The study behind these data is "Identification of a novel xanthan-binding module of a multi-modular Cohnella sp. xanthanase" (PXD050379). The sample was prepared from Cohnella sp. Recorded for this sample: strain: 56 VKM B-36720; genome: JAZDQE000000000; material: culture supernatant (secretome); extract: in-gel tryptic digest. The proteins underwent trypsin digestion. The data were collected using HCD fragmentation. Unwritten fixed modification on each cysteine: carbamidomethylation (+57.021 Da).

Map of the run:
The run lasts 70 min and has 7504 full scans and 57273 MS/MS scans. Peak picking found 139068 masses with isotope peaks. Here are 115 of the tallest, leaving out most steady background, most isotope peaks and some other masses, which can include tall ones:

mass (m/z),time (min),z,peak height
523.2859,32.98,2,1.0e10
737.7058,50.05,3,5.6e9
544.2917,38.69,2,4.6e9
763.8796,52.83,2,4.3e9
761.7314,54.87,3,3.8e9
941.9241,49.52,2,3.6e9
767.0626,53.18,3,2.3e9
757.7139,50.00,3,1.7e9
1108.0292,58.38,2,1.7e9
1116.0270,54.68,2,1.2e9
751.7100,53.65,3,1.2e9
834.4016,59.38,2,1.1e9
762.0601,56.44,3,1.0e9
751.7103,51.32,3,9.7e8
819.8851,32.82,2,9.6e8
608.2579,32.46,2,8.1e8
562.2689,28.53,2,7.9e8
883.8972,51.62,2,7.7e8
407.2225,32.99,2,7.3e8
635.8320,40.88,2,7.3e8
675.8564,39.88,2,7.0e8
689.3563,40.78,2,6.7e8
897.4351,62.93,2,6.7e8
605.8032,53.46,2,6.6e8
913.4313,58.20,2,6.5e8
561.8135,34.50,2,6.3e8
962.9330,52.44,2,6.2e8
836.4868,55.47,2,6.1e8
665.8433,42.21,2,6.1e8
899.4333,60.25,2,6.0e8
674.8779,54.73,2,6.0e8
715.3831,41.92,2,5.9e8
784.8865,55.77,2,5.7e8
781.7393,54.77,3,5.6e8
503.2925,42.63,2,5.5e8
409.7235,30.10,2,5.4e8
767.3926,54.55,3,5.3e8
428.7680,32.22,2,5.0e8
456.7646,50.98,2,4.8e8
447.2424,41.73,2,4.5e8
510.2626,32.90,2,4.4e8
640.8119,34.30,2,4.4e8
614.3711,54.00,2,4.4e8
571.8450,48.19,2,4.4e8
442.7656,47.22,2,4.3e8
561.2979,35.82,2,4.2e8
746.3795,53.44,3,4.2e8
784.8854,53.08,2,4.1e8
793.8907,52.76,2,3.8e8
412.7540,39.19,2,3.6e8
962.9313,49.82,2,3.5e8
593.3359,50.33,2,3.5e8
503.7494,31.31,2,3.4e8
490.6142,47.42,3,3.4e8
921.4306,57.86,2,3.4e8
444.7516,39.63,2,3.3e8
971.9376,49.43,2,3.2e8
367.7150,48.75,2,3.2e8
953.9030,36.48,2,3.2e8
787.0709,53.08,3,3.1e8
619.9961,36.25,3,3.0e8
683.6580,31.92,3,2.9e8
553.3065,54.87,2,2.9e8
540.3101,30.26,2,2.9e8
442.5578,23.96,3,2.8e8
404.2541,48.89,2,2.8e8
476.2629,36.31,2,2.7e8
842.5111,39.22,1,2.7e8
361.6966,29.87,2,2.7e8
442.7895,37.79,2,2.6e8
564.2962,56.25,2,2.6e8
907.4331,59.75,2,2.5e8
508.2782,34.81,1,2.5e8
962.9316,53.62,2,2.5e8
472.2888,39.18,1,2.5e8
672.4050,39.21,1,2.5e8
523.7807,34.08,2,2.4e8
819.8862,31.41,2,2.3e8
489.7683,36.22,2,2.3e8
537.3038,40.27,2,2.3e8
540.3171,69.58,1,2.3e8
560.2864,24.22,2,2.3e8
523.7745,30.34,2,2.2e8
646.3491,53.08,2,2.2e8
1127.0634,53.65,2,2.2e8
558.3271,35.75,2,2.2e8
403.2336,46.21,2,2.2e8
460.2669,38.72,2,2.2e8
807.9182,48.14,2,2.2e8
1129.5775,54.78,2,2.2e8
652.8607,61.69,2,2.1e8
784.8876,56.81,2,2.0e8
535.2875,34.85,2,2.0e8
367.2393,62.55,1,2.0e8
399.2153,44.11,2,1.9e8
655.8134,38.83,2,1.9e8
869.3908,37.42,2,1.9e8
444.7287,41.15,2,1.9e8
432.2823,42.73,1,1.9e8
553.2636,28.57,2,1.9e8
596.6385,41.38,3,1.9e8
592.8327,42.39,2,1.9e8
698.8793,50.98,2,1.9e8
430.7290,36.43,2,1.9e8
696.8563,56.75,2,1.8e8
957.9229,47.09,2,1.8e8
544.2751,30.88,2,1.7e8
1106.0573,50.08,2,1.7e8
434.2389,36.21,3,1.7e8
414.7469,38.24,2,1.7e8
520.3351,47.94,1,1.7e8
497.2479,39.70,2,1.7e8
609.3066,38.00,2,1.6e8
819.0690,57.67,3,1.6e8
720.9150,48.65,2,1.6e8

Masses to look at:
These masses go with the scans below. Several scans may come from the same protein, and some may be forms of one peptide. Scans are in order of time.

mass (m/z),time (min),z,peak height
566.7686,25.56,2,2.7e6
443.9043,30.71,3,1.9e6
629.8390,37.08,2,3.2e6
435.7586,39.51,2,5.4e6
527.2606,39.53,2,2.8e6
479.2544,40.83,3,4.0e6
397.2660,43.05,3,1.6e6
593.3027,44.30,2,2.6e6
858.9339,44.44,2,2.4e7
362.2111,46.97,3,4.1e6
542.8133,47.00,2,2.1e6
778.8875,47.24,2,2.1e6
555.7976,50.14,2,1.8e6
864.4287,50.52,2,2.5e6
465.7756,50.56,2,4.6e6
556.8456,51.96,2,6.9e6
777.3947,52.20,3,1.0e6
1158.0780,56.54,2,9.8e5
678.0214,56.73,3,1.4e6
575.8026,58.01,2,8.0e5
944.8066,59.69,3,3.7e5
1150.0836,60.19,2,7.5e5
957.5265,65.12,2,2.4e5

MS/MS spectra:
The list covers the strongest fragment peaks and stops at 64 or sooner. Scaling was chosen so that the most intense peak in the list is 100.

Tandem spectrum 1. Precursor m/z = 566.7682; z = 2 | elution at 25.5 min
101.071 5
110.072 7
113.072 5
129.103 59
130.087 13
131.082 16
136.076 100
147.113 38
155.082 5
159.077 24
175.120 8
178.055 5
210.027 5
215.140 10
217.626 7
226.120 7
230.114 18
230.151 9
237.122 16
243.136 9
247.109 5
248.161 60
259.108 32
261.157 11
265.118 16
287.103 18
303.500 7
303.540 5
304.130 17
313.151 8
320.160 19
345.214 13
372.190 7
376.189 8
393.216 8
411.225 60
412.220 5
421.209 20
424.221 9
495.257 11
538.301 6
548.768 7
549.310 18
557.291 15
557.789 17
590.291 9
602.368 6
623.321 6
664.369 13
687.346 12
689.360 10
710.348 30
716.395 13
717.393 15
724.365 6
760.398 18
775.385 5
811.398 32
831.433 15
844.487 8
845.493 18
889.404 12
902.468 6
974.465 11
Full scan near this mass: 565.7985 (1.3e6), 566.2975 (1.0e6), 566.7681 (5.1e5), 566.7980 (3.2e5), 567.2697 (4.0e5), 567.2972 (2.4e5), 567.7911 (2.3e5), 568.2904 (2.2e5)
Top hit: GTYTSQAYNK [0.99]
Protein: Alpha-mannosidase (KB449_02775, A0ABT6TBB3, Cohnella hashimotonis)
Ion assignments: 147.113 [y1], 261.157 [y2], 424.221 [y3], 495.257 [y4], 623.321 [y5], 710.348 [y6], 811.398 [y7], 974.465 [y8], 159.077 [b2], 129.103 [y1-18], 130.087 [y1-17], 304.130 [b3-18], 131.082 [a2], 101.071 [imm Q], 136.076 [imm Y]

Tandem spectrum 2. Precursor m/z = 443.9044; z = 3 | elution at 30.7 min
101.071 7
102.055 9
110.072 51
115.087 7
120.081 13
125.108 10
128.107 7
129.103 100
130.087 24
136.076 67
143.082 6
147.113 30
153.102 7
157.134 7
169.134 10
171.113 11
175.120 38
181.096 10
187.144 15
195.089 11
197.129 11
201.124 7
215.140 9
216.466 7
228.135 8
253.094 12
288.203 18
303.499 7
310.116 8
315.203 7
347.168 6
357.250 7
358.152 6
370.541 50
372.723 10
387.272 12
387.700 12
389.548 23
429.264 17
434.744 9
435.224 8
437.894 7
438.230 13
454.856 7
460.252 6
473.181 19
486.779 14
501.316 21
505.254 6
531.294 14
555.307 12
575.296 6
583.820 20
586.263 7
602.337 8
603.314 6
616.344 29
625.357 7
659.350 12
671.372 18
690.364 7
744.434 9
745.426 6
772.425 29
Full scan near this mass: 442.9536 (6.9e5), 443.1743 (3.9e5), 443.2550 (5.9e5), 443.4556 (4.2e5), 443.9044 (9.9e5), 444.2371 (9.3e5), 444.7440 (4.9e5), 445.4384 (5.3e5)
Top hit: YGHDIKDNVIR [0.99]
Protein: Alpha-mannosidase (KB449_02775, A0ABT6TBB3, Cohnella hashimotonis)
Ion assignments: 175.120 [y1], 288.203 [y2], 387.272 [y3], 501.316 [y4], 616.344 [y5], 744.434 [y6], 372.723 [y6^2], 429.264 [y7^2], 486.779 [y8^2], 555.307 [y9^2], 370.541 [y9^3], 583.820 [y10^2], 389.548 [y10^3], 358.152 [b3], 473.181 [b4], 586.263 [b5], 438.230 [parent-17^3], 310.116 [internal-GHD], 110.072 [imm H], 136.076 [imm Y]

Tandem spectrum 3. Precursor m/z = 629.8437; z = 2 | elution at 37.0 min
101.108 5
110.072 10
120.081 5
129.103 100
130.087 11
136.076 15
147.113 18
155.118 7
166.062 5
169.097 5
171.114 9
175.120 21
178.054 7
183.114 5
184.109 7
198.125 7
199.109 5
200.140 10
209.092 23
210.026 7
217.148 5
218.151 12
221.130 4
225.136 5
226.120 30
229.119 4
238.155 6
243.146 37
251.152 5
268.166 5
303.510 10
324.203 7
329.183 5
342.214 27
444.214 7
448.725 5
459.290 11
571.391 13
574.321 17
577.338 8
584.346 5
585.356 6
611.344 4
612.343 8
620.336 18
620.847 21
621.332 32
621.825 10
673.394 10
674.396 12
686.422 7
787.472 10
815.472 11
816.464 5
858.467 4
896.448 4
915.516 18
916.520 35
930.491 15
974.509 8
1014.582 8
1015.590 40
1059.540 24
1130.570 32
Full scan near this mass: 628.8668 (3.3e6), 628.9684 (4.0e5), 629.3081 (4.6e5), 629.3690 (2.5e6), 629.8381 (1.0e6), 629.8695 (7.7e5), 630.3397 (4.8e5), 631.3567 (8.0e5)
Top hit: KAEDEDALIVR [0.90]
Protein: Alpha-mannosidase (KB449_02775, A0ABT6TBB3, Cohnella hashimotonis)
Ion assignments: 175.120 [y1], 571.391 [y5], 686.422 [y6], 815.472 [y7], 930.491 [y8], 1059.540 [y9], 1130.570 [y10], 200.140 [b2], 329.183 [b3], 444.214 [b4], 183.114 [b2-17], 101.108 [a1], 621.332 [parent-17^2]

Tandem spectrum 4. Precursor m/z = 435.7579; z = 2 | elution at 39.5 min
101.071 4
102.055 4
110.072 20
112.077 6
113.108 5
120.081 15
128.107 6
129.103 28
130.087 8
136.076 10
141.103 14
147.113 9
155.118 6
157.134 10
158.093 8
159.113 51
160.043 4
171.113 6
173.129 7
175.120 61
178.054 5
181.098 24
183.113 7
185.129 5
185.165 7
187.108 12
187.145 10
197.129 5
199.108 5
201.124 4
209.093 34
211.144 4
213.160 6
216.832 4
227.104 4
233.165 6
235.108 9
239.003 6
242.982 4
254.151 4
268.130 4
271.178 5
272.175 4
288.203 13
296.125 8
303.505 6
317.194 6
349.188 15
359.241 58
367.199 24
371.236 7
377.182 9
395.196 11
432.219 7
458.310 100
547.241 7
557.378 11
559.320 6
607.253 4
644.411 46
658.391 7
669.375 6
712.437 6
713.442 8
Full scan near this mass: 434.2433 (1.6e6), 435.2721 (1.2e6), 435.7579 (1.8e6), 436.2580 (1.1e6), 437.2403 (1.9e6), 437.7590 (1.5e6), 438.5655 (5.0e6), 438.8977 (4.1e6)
Top hit: EPSVVALR [0.99]
Protein: Cell shape-determining protein MreB (mreB, A0ABT6TDT0, Cohnella hashimotonis)
Ion assignments: 175.120 [y1], 288.203 [y2], 359.241 [y3], 458.310 [y4], 557.378 [y5], 644.411 [y6], 371.236 [y7^2], 227.104 [b2], 158.093 [y1-17], 271.178 [y2-17], 209.093 [b2-18], 296.125 [b3-18], 395.196 [b4-18], 102.055 [a1], 199.108 [a2], 157.134 [internal-AL-28], 159.113 [internal-SV-28], 171.113 [internal-VA], 185.129 [internal-AL], 187.108 [internal-SV]

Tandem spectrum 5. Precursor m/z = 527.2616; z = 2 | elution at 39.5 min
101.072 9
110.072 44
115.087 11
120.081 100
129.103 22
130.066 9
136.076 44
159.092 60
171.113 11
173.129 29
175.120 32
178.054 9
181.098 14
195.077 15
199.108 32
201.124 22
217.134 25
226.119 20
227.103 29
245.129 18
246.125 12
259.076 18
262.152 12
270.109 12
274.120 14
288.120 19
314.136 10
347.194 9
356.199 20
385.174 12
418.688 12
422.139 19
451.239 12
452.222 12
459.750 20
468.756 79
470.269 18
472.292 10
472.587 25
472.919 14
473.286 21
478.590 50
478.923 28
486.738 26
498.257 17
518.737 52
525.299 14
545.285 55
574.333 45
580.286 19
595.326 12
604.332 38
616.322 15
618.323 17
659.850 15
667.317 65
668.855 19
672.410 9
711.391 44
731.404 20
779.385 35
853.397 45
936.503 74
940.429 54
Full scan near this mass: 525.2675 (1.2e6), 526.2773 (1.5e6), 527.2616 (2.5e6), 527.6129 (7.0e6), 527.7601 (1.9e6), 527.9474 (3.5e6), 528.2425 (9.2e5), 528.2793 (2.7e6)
Top hit: ISWSQYNR [0.99]
Protein: Alpha-mannosidase (KB449_02775, A0ABT6TBB3, Cohnella hashimotonis)
Ion assignments: 175.120 [y1], 452.222 [y3], 580.286 [y4], 667.317 [y5], 853.397 [y6], 940.429 [y7], 201.124 [b2], 418.688 [y6-17^2], 173.129 [a2], 101.072 [imm Q], 136.076 [imm Y], 159.092 [imm W]

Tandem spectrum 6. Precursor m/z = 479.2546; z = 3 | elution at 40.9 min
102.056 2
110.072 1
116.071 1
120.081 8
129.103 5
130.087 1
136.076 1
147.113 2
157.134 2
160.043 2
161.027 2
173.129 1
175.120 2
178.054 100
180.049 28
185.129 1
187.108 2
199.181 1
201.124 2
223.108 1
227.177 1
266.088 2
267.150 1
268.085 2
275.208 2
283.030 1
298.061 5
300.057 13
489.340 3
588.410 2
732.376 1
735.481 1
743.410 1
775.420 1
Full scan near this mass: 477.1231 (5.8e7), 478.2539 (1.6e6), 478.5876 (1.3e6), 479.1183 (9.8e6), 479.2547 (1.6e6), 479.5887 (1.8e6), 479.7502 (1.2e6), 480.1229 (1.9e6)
Top hit: [Acetyl]-TNAENEFVTIKK [0.35] or something else [0.65]
Protein: Keratin, type II cytoskeletal 1 (KRT1, P04264, Homo sapiens) (or a close relative), a common contaminant, if the peptide is right
Ion assignments: 147.113 [y1], 275.208 [y2], 489.340 [y4], 588.410 [y5], 735.481 [y6], 129.103 [y1-18], 130.087 [y1-17], 116.071 [a1], 102.056 [imm E], 120.081 [imm F]

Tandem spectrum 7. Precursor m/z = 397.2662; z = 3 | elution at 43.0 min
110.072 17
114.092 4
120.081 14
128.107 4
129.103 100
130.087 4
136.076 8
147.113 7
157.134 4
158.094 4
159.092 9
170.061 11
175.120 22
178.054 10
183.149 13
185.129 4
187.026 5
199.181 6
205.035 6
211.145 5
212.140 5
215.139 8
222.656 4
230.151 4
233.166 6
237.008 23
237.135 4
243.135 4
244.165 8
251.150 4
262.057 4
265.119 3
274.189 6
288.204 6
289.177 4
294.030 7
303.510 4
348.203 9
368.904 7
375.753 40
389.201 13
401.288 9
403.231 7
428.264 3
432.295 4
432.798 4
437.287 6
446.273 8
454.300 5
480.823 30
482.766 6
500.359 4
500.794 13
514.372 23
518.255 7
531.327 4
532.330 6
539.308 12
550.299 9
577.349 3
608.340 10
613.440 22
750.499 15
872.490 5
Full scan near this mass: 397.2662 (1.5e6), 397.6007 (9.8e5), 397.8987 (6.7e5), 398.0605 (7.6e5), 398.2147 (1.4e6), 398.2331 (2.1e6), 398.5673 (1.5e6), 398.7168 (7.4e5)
Top hit: TKPLHVLLLR [0.99]
Protein: DUF1802 family protein (KB449_07395, A0ABT6TEN1, Cohnella hashimotonis)
Ion assignments: 175.120 [y1], 288.204 [y2], 401.288 [y3], 514.372 [y4], 613.440 [y5], 750.499 [y6], 375.753 [y6^2], 432.295 [y7^2], 480.823 [y8^2], 230.151 [b2], 577.349 [b5], 289.177 [b5^2], 158.094 [y1-17], 212.140 [b2-18], 348.203 [internal-PLH], 110.072 [imm H], 432.798 [y7^2 iso1]

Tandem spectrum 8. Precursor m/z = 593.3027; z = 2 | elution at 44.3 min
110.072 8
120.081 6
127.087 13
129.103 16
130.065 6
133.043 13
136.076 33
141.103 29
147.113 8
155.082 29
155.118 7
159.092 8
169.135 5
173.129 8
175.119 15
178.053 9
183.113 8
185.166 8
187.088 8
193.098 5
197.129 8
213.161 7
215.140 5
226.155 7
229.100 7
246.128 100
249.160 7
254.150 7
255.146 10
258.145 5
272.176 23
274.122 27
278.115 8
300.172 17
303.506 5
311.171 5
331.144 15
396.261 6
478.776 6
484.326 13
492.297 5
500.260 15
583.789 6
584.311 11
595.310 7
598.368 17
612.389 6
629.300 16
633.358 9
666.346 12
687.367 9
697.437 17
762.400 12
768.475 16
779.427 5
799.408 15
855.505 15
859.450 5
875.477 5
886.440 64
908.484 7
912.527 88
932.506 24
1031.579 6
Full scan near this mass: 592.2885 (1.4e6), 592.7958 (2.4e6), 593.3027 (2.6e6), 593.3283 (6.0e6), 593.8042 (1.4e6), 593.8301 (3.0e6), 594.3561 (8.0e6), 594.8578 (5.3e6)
Top hit: LWSGLEGGGGPR [0.90]
Protein: Alpha-mannosidase (KB449_02775, A0ABT6TBB3, Cohnella hashimotonis)
Ion assignments: 175.119 [y1], 272.176 [y2], 500.260 [y6], 629.300 [y7], 799.408 [y9], 886.440 [y10], 300.172 [b2], 255.146 [y2-17], 159.092 [imm W]

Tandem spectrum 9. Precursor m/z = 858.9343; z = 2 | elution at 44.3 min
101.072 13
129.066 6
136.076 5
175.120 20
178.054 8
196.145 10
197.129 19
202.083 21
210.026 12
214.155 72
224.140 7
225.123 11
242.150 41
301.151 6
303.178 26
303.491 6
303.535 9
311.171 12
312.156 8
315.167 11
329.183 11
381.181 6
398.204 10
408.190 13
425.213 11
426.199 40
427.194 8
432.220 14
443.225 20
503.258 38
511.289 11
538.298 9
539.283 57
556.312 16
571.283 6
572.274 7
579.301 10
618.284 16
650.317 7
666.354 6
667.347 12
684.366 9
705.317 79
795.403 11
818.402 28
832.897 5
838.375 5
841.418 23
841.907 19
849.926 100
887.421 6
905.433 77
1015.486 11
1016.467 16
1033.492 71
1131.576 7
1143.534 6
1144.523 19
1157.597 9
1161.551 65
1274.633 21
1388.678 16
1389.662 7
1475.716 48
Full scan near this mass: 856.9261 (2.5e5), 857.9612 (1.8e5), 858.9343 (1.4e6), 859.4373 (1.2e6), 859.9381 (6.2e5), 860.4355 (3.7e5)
Top hit: QISNLQQSISDAEQR [0.99]
Protein: Keratin, type II cytoskeletal 1 (KRT1, P04264, Homo sapiens) (or a close relative), a common contaminant
Ion assignments: 175.120 [y1], 303.178 [y2], 432.220 [y3], 503.258 [y4], 618.284 [y5], 705.317 [y6], 818.402 [y7], 905.433 [y8], 1033.492 [y9], 1161.551 [y10], 1274.633 [y11], 1388.678 [y12], 1475.716 [y13], 242.150 [b2], 329.183 [b3], 443.225 [b4], 556.312 [b5], 684.366 [b6], 887.421 [y8-18], 1015.486 [y9-18], 1016.467 [y9-17], 1143.534 [y10-18], 1144.523 [y10-17], 572.274 [y10-18^2], 224.140 [b2-18], 225.123 [b2-17], 311.171 [b3-18], 312.156 [b3-17], 425.213 [b4-18], 426.199 [b4-17], 538.298 [b5-18], 539.283 [b5-17], 666.354 [b6-18], 667.347 [b6-17], 795.403 [b7-17], 101.072 [a1], 214.155 [a2], 849.926 [parent-18^2], 202.083 [internal-SN], 315.167 [internal-ISN]

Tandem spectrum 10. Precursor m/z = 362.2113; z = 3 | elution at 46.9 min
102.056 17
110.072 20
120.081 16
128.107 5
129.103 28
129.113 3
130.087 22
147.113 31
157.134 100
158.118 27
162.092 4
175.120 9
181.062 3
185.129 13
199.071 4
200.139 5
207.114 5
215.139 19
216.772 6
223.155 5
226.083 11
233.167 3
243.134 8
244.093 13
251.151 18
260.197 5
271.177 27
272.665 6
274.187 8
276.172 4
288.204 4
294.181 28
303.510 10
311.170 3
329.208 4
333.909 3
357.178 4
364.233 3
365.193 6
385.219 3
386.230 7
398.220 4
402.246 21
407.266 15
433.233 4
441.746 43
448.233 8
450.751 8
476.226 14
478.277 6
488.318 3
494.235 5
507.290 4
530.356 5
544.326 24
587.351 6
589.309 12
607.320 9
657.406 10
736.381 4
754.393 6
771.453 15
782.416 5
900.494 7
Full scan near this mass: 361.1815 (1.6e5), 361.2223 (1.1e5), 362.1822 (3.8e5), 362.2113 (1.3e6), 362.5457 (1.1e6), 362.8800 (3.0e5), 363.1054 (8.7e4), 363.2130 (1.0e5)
Top hit: ALENIHLFK [0.99]
Protein: Cell shape-determining protein MreB (mreB, A0ABT6TDT0, Cohnella hashimotonis)
Ion assignments: 147.113 [y1], 294.181 [y2], 407.266 [y3], 544.326 [y4], 272.665 [y4^2], 657.406 [y5], 329.208 [y5^2], 771.453 [y6], 386.230 [y6^2], 900.494 [y7], 450.751 [y7^2], 507.290 [y8^2], 185.129 [b2], 129.103 [y1-18], 130.087 [y1-17], 276.172 [y2-18], 441.746 [y7-18^2], 157.134 [a2], 215.139 [internal-LE-28], 223.155 [internal-IH-28], 226.083 [internal-EN-18], 243.134 [internal-LE], 244.093 [internal-EN], 251.151 [internal-IH], 357.178 [internal-LEN], 364.233 [internal-IHL], 365.193 [internal-NIH], 398.220 [internal-HLF], 478.277 [internal-NIHL], 494.235 [internal-ENIH], 102.056 [imm E], 110.072 [imm H], 120.081 [imm F]

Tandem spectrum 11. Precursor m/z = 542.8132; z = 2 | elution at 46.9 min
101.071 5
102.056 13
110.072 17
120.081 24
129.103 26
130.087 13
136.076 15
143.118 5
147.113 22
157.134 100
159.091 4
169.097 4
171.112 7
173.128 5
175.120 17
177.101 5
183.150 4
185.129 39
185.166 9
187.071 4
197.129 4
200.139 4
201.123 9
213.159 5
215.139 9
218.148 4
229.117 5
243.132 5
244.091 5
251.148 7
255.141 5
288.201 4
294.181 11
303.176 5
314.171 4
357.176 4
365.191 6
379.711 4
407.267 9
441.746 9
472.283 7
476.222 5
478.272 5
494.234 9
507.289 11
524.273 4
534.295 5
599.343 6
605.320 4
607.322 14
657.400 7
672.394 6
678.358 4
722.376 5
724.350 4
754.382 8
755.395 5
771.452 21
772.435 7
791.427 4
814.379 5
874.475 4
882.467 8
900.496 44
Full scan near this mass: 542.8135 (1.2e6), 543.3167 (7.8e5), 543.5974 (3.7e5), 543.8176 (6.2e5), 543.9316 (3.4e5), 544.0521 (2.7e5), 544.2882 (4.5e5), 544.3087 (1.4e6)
The same neutral mass as scan 10, in a different charge state and at about the same time. Recurring here: that scan's b2, y1, y2, y3, y5, y6, y7 and y8^2.
Top hit: ALENIHLFK [0.99]
Protein: Cell shape-determining protein MreB (mreB, A0ABT6TDT0, Cohnella hashimotonis)
Ion assignments: 147.113 [y1], 294.181 [y2], 407.267 [y3], 657.400 [y5], 771.452 [y6], 900.496 [y7], 507.289 [y8^2], 185.129 [b2], 314.171 [b3], 678.358 [b6], 129.103 [y1-18], 130.087 [y1-17], 441.746 [y7-18^2], 524.273 [b5-17], 157.134 [a2], 534.295 [parent-17^2], 215.139 [internal-LE-28], 243.132 [internal-LE], 244.091 [internal-EN], 251.148 [internal-IH], 357.176 [internal-LEN], 365.191 [internal-NIH], 494.234 [internal-ENIH], 102.056 [imm E], 110.072 [imm H], 120.081 [imm F]

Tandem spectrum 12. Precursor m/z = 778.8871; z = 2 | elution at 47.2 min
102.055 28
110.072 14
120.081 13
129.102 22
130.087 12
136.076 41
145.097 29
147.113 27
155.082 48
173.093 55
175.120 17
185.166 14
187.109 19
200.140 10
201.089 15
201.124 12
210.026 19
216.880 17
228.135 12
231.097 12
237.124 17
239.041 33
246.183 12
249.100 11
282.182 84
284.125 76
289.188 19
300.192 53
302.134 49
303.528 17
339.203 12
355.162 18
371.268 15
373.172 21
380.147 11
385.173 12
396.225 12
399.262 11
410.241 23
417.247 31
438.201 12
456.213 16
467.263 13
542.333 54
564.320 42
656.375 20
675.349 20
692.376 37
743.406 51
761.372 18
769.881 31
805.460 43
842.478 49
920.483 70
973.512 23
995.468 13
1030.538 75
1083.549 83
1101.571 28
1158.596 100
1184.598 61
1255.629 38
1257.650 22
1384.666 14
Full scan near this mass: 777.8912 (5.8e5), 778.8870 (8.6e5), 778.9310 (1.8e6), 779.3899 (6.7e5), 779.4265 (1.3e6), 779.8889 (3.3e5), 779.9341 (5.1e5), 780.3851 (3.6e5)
Top hit: ATEATYDIQFGNVK [0.99]
Protein: Alpha-mannosidase (KB449_02775, A0ABT6TBB3, Cohnella hashimotonis)
Ion assignments: 147.113 [y1], 246.183 [y2], 417.247 [y4], 564.320 [y5], 692.376 [y6], 805.460 [y7], 920.483 [y8], 1083.549 [y9], 1184.598 [y10], 1255.629 [y11], 1384.666 [y12], 173.093 [b2], 302.134 [b3], 373.172 [b4], 129.102 [y1-18], 130.087 [y1-17], 675.349 [y6-17], 155.082 [b2-18], 284.125 [b3-18], 355.162 [b4-18], 456.213 [b5-18], 145.097 [a2], 769.881 [parent-18^2], 201.089 [internal-EA], 231.097 [internal-TE], 380.147 [internal-TYD], 102.055 [imm E], 120.081 [imm F], 136.076 [imm Y]
Probably mixed in: VSIVGAGMVSNPGVAAK/2 at m/z 778.93, with 187.109 [b2], 289.188 [y3], 300.192 [b3], 399.262 [b4], 542.333 [y6], 656.375 [y7], 743.406 [y8], 842.478 [y9], 973.512 [y10], 1030.538 [y11], 1101.571 [y12], 1158.596 [y13]

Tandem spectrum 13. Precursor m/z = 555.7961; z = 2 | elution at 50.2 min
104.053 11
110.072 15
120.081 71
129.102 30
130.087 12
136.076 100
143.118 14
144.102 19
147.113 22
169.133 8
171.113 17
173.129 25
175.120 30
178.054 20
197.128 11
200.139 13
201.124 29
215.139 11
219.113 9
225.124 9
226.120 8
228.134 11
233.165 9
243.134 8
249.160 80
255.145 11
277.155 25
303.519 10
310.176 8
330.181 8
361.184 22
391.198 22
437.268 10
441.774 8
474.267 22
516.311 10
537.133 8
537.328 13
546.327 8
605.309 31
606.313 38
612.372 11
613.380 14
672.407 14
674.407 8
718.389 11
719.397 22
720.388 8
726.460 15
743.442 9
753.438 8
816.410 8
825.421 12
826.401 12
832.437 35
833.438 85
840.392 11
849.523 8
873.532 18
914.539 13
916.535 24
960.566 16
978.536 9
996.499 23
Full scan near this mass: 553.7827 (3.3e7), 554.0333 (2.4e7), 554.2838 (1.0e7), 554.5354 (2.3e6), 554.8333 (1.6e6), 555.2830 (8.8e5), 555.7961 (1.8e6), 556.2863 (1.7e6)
Top hit: LYNLMIGER via the M+2 peak [0.90]
Protein: Cell shape-determining protein MreB (mreB, A0ABT6TDT0, Cohnella hashimotonis)
Ion assignments: 175.120 [y1], 361.184 [y3], 474.267 [y4], 605.309 [y5], 718.389 [y6], 832.437 [y7], 277.155 [b2], 391.198 [b3], 249.160 [a2], 104.053 [imm M], 136.076 [imm Y], 606.313 [y5 iso1], 719.397 [y6 iso1], 833.438 [y7 iso1]

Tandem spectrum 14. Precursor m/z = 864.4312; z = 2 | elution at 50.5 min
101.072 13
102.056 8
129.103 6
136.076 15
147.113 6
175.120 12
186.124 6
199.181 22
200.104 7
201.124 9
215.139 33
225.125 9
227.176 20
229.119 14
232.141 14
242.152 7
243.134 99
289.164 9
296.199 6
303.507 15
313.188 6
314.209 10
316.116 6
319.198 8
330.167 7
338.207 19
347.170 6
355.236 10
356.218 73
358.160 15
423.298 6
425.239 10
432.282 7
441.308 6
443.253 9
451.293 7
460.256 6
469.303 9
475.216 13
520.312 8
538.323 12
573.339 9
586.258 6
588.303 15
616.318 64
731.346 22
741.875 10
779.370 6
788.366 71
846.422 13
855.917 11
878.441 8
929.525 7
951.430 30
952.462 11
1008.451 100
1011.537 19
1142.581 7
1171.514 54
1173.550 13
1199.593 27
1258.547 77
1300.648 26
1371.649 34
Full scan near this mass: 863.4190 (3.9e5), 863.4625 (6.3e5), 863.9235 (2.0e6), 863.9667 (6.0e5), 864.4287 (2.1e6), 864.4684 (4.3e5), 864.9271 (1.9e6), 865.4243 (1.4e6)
Top hit: ELLLSYGYGDGGGGVNR via the M+1 peak [0.99]
Protein: Alpha-mannosidase (KB449_02775, A0ABT6TBB3, Cohnella hashimotonis)
Ion assignments: 175.120 [y1], 289.164 [y2], 616.318 [y7], 731.346 [y8], 788.366 [y9], 951.430 [y10], 1008.451 [y11], 1171.514 [y12], 586.258 [y12^2], 1258.547 [y13], 243.134 [b2], 356.218 [b3], 469.303 [b4], 225.125 [b2-18], 338.207 [b3-18], 451.293 [b4-18], 538.323 [b5-18], 102.056 [a1], 215.139 [a2], 441.308 [a4], 199.181 [internal-LL-28], 201.124 [internal-LS], 227.176 [internal-LL], 296.199 [internal-LLS-18], 314.209 [internal-LLS], 136.076 [imm Y]

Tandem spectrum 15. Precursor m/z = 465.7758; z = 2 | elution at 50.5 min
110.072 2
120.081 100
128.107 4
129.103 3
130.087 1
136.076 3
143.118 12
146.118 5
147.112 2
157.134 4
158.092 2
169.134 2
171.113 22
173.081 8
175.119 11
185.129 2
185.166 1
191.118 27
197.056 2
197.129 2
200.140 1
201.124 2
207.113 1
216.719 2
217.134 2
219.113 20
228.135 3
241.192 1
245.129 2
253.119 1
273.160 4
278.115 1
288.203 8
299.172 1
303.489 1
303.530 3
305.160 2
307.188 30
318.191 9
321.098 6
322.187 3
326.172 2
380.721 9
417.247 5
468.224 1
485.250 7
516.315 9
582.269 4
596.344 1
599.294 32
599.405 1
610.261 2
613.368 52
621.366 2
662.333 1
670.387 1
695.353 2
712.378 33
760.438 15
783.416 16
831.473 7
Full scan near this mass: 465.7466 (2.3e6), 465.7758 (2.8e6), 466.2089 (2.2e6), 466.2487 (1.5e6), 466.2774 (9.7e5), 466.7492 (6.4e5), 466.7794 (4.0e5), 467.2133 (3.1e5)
Top hit: VAFPVEIR [0.99]
Protein: Alpha-mannosidase (KB449_02775, A0ABT6TBB3, Cohnella hashimotonis)
Ion assignments: 175.119 [y1], 288.203 [y2], 417.247 [y3], 516.315 [y4], 613.368 [y5], 307.188 [y5^2], 760.438 [y6], 380.721 [y6^2], 831.473 [y7], 171.113 [b2], 158.092 [y1-17], 596.344 [y5-17], 143.118 [a2], 169.134 [internal-PV-28], 191.118 [internal-AF-28], 197.129 [internal-PV], 217.134 [internal-FP-28], 219.113 [internal-AF], 245.129 [internal-FP], 326.172 [internal-PVE], 120.081 [imm F]

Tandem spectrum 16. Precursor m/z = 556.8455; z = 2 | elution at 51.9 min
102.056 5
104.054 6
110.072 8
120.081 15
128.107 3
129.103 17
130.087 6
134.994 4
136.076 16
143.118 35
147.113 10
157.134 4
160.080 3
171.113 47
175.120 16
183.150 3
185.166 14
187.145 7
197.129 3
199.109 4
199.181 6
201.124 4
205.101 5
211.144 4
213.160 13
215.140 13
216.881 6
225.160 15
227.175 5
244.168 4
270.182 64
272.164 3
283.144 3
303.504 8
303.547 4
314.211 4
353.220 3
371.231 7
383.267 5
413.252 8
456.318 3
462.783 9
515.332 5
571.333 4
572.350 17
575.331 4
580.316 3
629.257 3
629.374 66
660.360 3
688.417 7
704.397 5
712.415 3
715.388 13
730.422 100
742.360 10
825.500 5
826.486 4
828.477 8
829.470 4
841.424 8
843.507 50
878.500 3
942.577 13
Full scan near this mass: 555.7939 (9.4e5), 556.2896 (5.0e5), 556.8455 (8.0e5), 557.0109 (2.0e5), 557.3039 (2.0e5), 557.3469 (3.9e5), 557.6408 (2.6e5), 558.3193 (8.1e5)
Top hit: GIVLTGGGGLLR [0.99]
Protein: Cell shape-determining protein MreB (mreB, A0ABT6TDT0, Cohnella hashimotonis)
Ion assignments: 175.120 [y1], 515.332 [y5], 572.350 [y6], 629.374 [y7], 730.422 [y8], 843.507 [y9], 942.577 [y10], 171.113 [b2], 270.182 [b3], 383.267 [b4], 712.415 [y8-18], 825.500 [y9-18], 826.486 [y9-17], 413.252 [y9-18^2], 462.783 [y10-18^2], 143.118 [a2], 185.166 [internal-IV-28], 187.145 [internal-LT-28], 197.129 [internal-LT-18], 199.181 [internal-LL-28], 213.160 [internal-IV], 215.140 [internal-LT], 227.175 [internal-LL], 371.231 [internal-VLTG]

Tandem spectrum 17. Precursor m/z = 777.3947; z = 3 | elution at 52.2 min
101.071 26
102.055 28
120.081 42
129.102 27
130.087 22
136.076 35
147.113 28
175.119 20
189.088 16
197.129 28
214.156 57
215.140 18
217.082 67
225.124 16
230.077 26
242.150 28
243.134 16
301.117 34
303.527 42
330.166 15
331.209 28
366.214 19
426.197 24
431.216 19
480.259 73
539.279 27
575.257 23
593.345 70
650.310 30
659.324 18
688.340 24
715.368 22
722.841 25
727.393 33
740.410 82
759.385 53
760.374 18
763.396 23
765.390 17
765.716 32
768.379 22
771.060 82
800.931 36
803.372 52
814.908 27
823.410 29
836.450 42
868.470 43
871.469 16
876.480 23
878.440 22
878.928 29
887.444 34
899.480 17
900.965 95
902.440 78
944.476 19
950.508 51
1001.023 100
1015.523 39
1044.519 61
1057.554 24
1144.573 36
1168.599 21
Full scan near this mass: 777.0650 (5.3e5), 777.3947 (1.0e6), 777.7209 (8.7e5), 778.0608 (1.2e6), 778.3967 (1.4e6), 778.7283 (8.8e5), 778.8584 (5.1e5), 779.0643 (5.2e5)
Top hit: Q[Deamidated]ISNLQQSISDAEQRGENALK [0.85] or something else [0.15]
Protein: Keratin, type II cytoskeletal 1 (KRT1, P04264, Homo sapiens) (or a close relative), a common contaminant
Ion assignments: 147.113 [y1], 659.324 [y12^2], 759.385 [y14^2], 823.410 [y15^2], 887.444 [y16^2], 1044.519 [y19^2], 243.134 [b2], 330.166 [b3], 878.928 [b16^2], 129.102 [y1-18], 130.087 [y1-17], 650.310 [y12-18^2], 814.908 [y15-17^2], 878.440 [y16-18^2], 225.124 [b2-18], 426.197 [b4-18], 539.279 [b5-18], 102.055 [a1], 215.140 [a2], 301.117 [internal-GEN], 101.071 [imm Q]

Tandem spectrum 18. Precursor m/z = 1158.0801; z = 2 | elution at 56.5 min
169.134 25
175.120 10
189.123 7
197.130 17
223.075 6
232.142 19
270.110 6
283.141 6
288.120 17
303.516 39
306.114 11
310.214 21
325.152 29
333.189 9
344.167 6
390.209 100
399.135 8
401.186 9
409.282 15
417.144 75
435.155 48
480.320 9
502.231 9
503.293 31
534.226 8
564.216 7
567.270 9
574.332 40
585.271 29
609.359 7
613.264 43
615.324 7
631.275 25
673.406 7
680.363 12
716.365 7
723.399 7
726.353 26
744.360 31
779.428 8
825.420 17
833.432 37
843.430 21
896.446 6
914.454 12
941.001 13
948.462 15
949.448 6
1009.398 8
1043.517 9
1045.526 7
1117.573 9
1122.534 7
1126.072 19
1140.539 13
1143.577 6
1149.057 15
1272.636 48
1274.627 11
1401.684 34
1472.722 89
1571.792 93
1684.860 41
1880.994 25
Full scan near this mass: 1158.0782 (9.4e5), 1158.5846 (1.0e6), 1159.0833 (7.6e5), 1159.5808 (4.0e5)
Top hit: ETGM[Oxidation]PVLVAENPLDCVAIGTGR [0.50] or ETGM[Oxidation]PVIVAENPLDCVAIGTGR [0.50]
Protein: Cell shape-determining protein MreB (mreB, A0ABT6TDT0, Cohnella hashimotonis)
Ion assignments under the best match: 175.120 [y1], 232.142 [y2], 333.189 [y3], 390.209 [y4], 503.293 [y5], 574.332 [y6], 673.406 [y7], 833.432 [y8], 948.462 [y9], 1272.636 [y12], 1401.684 [y13], 1472.722 [y14], 1571.792 [y15], 1684.860 [y16], 1880.994 [y18], 941.001 [y18^2], 288.120 [b3], 435.155 [b4], 631.275 [b6], 744.360 [b7], 843.430 [b8], 914.454 [b9], 1043.517 [b10], 270.110 [b3-18], 417.144 [b4-18], 613.264 [b6-18], 680.363 [b7-64], 726.353 [b7-18], 779.428 [b8-64], 825.420 [b8-18], 896.446 [b9-18], 1140.539 [b11-17], 716.365 [a7], 1126.072 [parent-64^2], 1149.057 [parent-18^2], 169.134 [internal-PV-28], 197.130 [internal-PV], 306.114 [internal-TGM[Oxidation]], 310.214 [internal-PVL], 344.167 [internal-M[Oxidation]PV], 401.186 [internal-GM[Oxidation]PV], 409.282 [internal-PVLV], 480.320 [internal-PVLVA], 585.271 [internal-PLDCV], 609.359 [internal-PVLVAE]

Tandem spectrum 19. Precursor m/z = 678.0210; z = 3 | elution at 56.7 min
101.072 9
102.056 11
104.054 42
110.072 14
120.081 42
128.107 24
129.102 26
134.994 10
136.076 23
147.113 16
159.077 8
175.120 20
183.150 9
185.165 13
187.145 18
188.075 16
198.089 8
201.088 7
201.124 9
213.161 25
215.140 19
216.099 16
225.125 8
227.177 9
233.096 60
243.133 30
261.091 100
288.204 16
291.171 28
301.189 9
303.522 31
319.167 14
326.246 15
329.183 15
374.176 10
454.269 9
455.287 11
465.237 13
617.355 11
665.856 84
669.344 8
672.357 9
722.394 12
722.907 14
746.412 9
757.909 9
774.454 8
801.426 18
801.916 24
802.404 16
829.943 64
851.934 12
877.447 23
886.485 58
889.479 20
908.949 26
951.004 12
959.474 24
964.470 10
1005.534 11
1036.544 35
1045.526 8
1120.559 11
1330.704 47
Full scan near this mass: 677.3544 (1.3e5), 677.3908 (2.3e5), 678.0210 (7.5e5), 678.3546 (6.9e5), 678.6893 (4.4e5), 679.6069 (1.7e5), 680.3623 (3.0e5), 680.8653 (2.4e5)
Top hit: MEIGSAMPLDKIESIEIR [0.99]
Protein: a variant or close relative of Cell shape-determining protein MreB (mreB, A0ABT6TDT0, Cohnella hashimotonis)
Ion assignments: 175.120 [y1], 288.204 [y2], 617.355 [y5], 746.412 [y6], 722.394 [y12^2], 757.909 [y13^2], 801.426 [y14^2], 829.943 [y15^2], 886.485 [y16^2], 951.004 [y17^2], 261.091 [b2], 374.176 [b3], 233.096 [a2], 672.357 [parent-17^3], 198.089 [internal-GSA-18], 216.099 [internal-GSA], 329.183 [internal-IGSA], 454.269 [internal-PLDK], 102.056 [imm E], 104.054 [imm M]

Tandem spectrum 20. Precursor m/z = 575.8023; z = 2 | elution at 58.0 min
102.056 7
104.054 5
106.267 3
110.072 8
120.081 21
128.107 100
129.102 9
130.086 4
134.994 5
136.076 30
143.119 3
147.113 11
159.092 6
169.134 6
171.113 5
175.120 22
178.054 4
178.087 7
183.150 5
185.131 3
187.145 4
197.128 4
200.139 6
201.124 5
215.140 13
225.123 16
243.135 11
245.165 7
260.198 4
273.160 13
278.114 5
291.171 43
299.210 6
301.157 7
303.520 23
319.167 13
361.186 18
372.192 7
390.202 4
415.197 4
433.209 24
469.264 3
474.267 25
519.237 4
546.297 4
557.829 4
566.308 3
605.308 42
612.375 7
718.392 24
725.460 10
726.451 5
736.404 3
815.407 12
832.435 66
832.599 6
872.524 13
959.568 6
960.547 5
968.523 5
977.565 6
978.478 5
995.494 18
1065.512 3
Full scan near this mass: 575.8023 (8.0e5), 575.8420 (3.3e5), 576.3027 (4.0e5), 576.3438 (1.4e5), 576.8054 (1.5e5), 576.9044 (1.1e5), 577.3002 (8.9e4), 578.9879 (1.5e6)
Top hit: [Acetyl]-LYNLMIGER [0.80] or something else [0.20]
Protein: Cell shape-determining protein MreB (mreB, A0ABT6TDT0, Cohnella hashimotonis), if the peptide is right
Ion assignments: 175.120 [y1], 361.186 [y3], 474.267 [y4], 605.308 [y5], 718.392 [y6], 832.435 [y7], 995.494 [y8], 319.167 [b2], 433.209 [b3], 546.297 [b4], 815.407 [y7-17], 978.478 [y8-17], 301.157 [b2-18], 415.197 [b3-18], 128.107 [a1], 291.171 [a2], 143.119 [internal-IG-28], 171.113 [internal-IG], 278.114 [internal-YN], 102.056 [imm E], 104.054 [imm M], 136.076 [imm Y]

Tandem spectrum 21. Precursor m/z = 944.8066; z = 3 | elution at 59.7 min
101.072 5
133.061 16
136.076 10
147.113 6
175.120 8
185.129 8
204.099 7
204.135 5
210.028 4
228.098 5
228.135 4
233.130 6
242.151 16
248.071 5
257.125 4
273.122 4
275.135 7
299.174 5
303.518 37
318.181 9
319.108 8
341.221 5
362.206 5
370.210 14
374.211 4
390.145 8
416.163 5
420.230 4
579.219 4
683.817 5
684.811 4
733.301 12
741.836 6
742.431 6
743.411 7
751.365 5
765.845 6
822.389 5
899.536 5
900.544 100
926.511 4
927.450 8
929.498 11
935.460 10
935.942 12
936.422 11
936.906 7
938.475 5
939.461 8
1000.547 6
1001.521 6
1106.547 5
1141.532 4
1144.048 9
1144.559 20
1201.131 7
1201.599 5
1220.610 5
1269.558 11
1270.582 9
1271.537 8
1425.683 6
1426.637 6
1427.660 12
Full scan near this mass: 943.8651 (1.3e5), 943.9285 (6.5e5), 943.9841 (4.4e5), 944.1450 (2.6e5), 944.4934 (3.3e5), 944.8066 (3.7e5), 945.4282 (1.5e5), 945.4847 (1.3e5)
Top hit: no confident match

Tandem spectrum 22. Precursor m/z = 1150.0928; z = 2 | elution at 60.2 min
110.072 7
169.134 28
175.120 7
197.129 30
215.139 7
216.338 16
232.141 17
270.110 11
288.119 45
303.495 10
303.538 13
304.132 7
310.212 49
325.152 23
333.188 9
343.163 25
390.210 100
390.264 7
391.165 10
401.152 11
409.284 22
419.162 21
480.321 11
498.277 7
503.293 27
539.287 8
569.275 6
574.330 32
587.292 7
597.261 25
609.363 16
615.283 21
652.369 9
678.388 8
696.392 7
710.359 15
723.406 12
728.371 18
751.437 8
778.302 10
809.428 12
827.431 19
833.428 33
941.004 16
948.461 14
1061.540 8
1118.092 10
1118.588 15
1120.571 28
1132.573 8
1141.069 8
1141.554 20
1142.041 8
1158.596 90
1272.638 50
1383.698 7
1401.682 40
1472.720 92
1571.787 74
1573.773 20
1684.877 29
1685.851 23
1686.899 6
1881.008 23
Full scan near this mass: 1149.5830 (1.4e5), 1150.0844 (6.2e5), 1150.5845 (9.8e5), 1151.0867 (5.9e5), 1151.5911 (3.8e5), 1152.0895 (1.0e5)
Top hit: ETGMPVLVAENPLDCVAIGTGR [0.45] or ETGMPVIVAENPLDCVAIGTGR [0.45]
Protein: Cell shape-determining protein MreB (mreB, A0ABT6TDT0, Cohnella hashimotonis)
Ion assignments under the best match: 175.120 [y1], 232.141 [y2], 333.188 [y3], 390.210 [y4], 503.293 [y5], 574.330 [y6], 833.428 [y8], 948.461 [y9], 1061.540 [y10], 1158.596 [y11], 1272.638 [y12], 1401.682 [y13], 1472.720 [y14], 1571.787 [y15], 1684.877 [y16], 1881.008 [y18], 941.004 [y18^2], 288.119 [b3], 419.162 [b4], 615.283 [b6], 728.371 [b7], 827.431 [b8], 1141.554 [b11], 270.110 [b3-18], 401.152 [b4-18], 597.261 [b6-18], 710.359 [b7-18], 809.428 [b8-18], 391.165 [a4], 1141.069 [parent-18^2], 169.134 [internal-PV-28], 197.129 [internal-PV], 310.212 [internal-PVL], 409.284 [internal-PVLV], 480.321 [internal-PVLVA], 609.363 [internal-PVLVAE]

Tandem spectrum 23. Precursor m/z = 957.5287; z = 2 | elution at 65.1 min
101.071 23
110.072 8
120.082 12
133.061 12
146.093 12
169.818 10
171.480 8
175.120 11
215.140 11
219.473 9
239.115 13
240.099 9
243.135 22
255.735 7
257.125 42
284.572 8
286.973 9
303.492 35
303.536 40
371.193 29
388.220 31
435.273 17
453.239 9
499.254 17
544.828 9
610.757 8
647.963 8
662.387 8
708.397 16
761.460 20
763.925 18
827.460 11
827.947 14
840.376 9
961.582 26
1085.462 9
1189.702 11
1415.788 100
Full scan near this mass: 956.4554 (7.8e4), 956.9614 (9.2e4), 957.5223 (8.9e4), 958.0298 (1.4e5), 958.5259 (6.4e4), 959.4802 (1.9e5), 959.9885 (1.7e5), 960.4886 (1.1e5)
Top hit: LEQQPEDISIVQVIFR [0.99]
Protein: Chemotaxis protein CheA (KB449_14580, A0ABT6TH87, Cohnella hashimotonis)
Ion assignments: 175.120 [y1], 435.273 [y3], 662.387 [y5], 761.460 [y6], 961.582 [y8], 1189.702 [y10], 1415.788 [y12], 708.397 [y12^2], 243.135 [b2], 371.193 [b3], 499.254 [b4], 840.376 [b7], 763.925 [y13-17^2], 827.460 [y14-18^2], 827.947 [y14-17^2], 215.140 [a2], 257.125 [internal-QQ], 101.071 [imm Q], 120.082 [imm F]

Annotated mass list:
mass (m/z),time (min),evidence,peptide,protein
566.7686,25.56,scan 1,GTYTSQAYNK,Alpha-mannosidase (A0ABT6TBB3)
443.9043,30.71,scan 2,YGHDIKDNVIR,Alpha-mannosidase (A0ABT6TBB3)
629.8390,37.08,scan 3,KAEDEDALIVR,Alpha-mannosidase (A0ABT6TBB3)
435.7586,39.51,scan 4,EPSVVALR,mreB
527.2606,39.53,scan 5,ISWSQYNR,Alpha-mannosidase (A0ABT6TBB3)
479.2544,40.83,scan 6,[Acetyl]-TNAENEFVTIKK (only a guess),"KRT1 of Homo sapiens (or a close relative), a contaminant, if the peptide is right"
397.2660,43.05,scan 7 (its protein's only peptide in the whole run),TKPLHVLLLR,DUF1802 family protein (A0ABT6TEN1) (rests on one peptide)
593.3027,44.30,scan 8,LWSGLEGGGGPR,Alpha-mannosidase (A0ABT6TBB3)
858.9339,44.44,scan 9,QISNLQQSISDAEQR,"KRT1 of Homo sapiens (or a close relative), a contaminant"
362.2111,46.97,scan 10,ALENIHLFK,mreB
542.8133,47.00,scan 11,ALENIHLFK,mreB
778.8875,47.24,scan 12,ATEATYDIQFGNVK,Alpha-mannosidase (A0ABT6TBB3)
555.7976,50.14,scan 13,LYNLMIGER via the M+2 peak,mreB
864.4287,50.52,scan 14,ELLLSYGYGDGGGGVNR via the M+1 peak,Alpha-mannosidase (A0ABT6TBB3)
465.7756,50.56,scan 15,VAFPVEIR,Alpha-mannosidase (A0ABT6TBB3)
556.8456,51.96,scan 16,GIVLTGGGGLLR,mreB
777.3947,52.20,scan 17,Q[Deamidated]ISNLQQSISDAEQRGENALK,"KRT1 of Homo sapiens (or a close relative), a contaminant"
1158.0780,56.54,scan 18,ETGM[Oxidation]PVLVAENPLDCVAIGTGR (I or L uncertain),mreB
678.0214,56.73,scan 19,MEIGSAMPLDKIESIEIR,a variant or close relative of mreB
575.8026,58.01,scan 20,[Acetyl]-LYNLMIGER (uncertain),"mreB, if the peptide is right"
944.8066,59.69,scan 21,not assigned,-
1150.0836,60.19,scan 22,ETGMPVLVAENPLDCVAIGTGR (I or L uncertain),mreB
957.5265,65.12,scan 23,LEQQPEDISIVQVIFR,Chemotaxis protein CheA (A0ABT6TH87)

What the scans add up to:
- Scans 1, 2, 3, 5, 8, 12, 14 and 15: 8 peptides of Alpha-mannosidase (KB449_02775, A0ABT6TBB3, Cohnella hashimotonis). These scans cover residues 138-149, 385-392, 452-468, 523-532, 832-853, 892-902 and 979-989 of its 1048 residues.
- Scans 4, 10, 11, 13, 16, 18, 19 and 22: 6 peptides of Cell shape-determining protein MreB (mreB, A0ABT6TDT0, Cohnella hashimotonis) or of its close relatives. Scan 20 may belong here too.
- Scans 9 and 17: 2 peptides of Keratin, type II cytoskeletal 1 (KRT1, P04264, Homo sapiens), a common contaminant. These scans cover residues 418-438 of its 644 residues. Scan 6 may belong here too.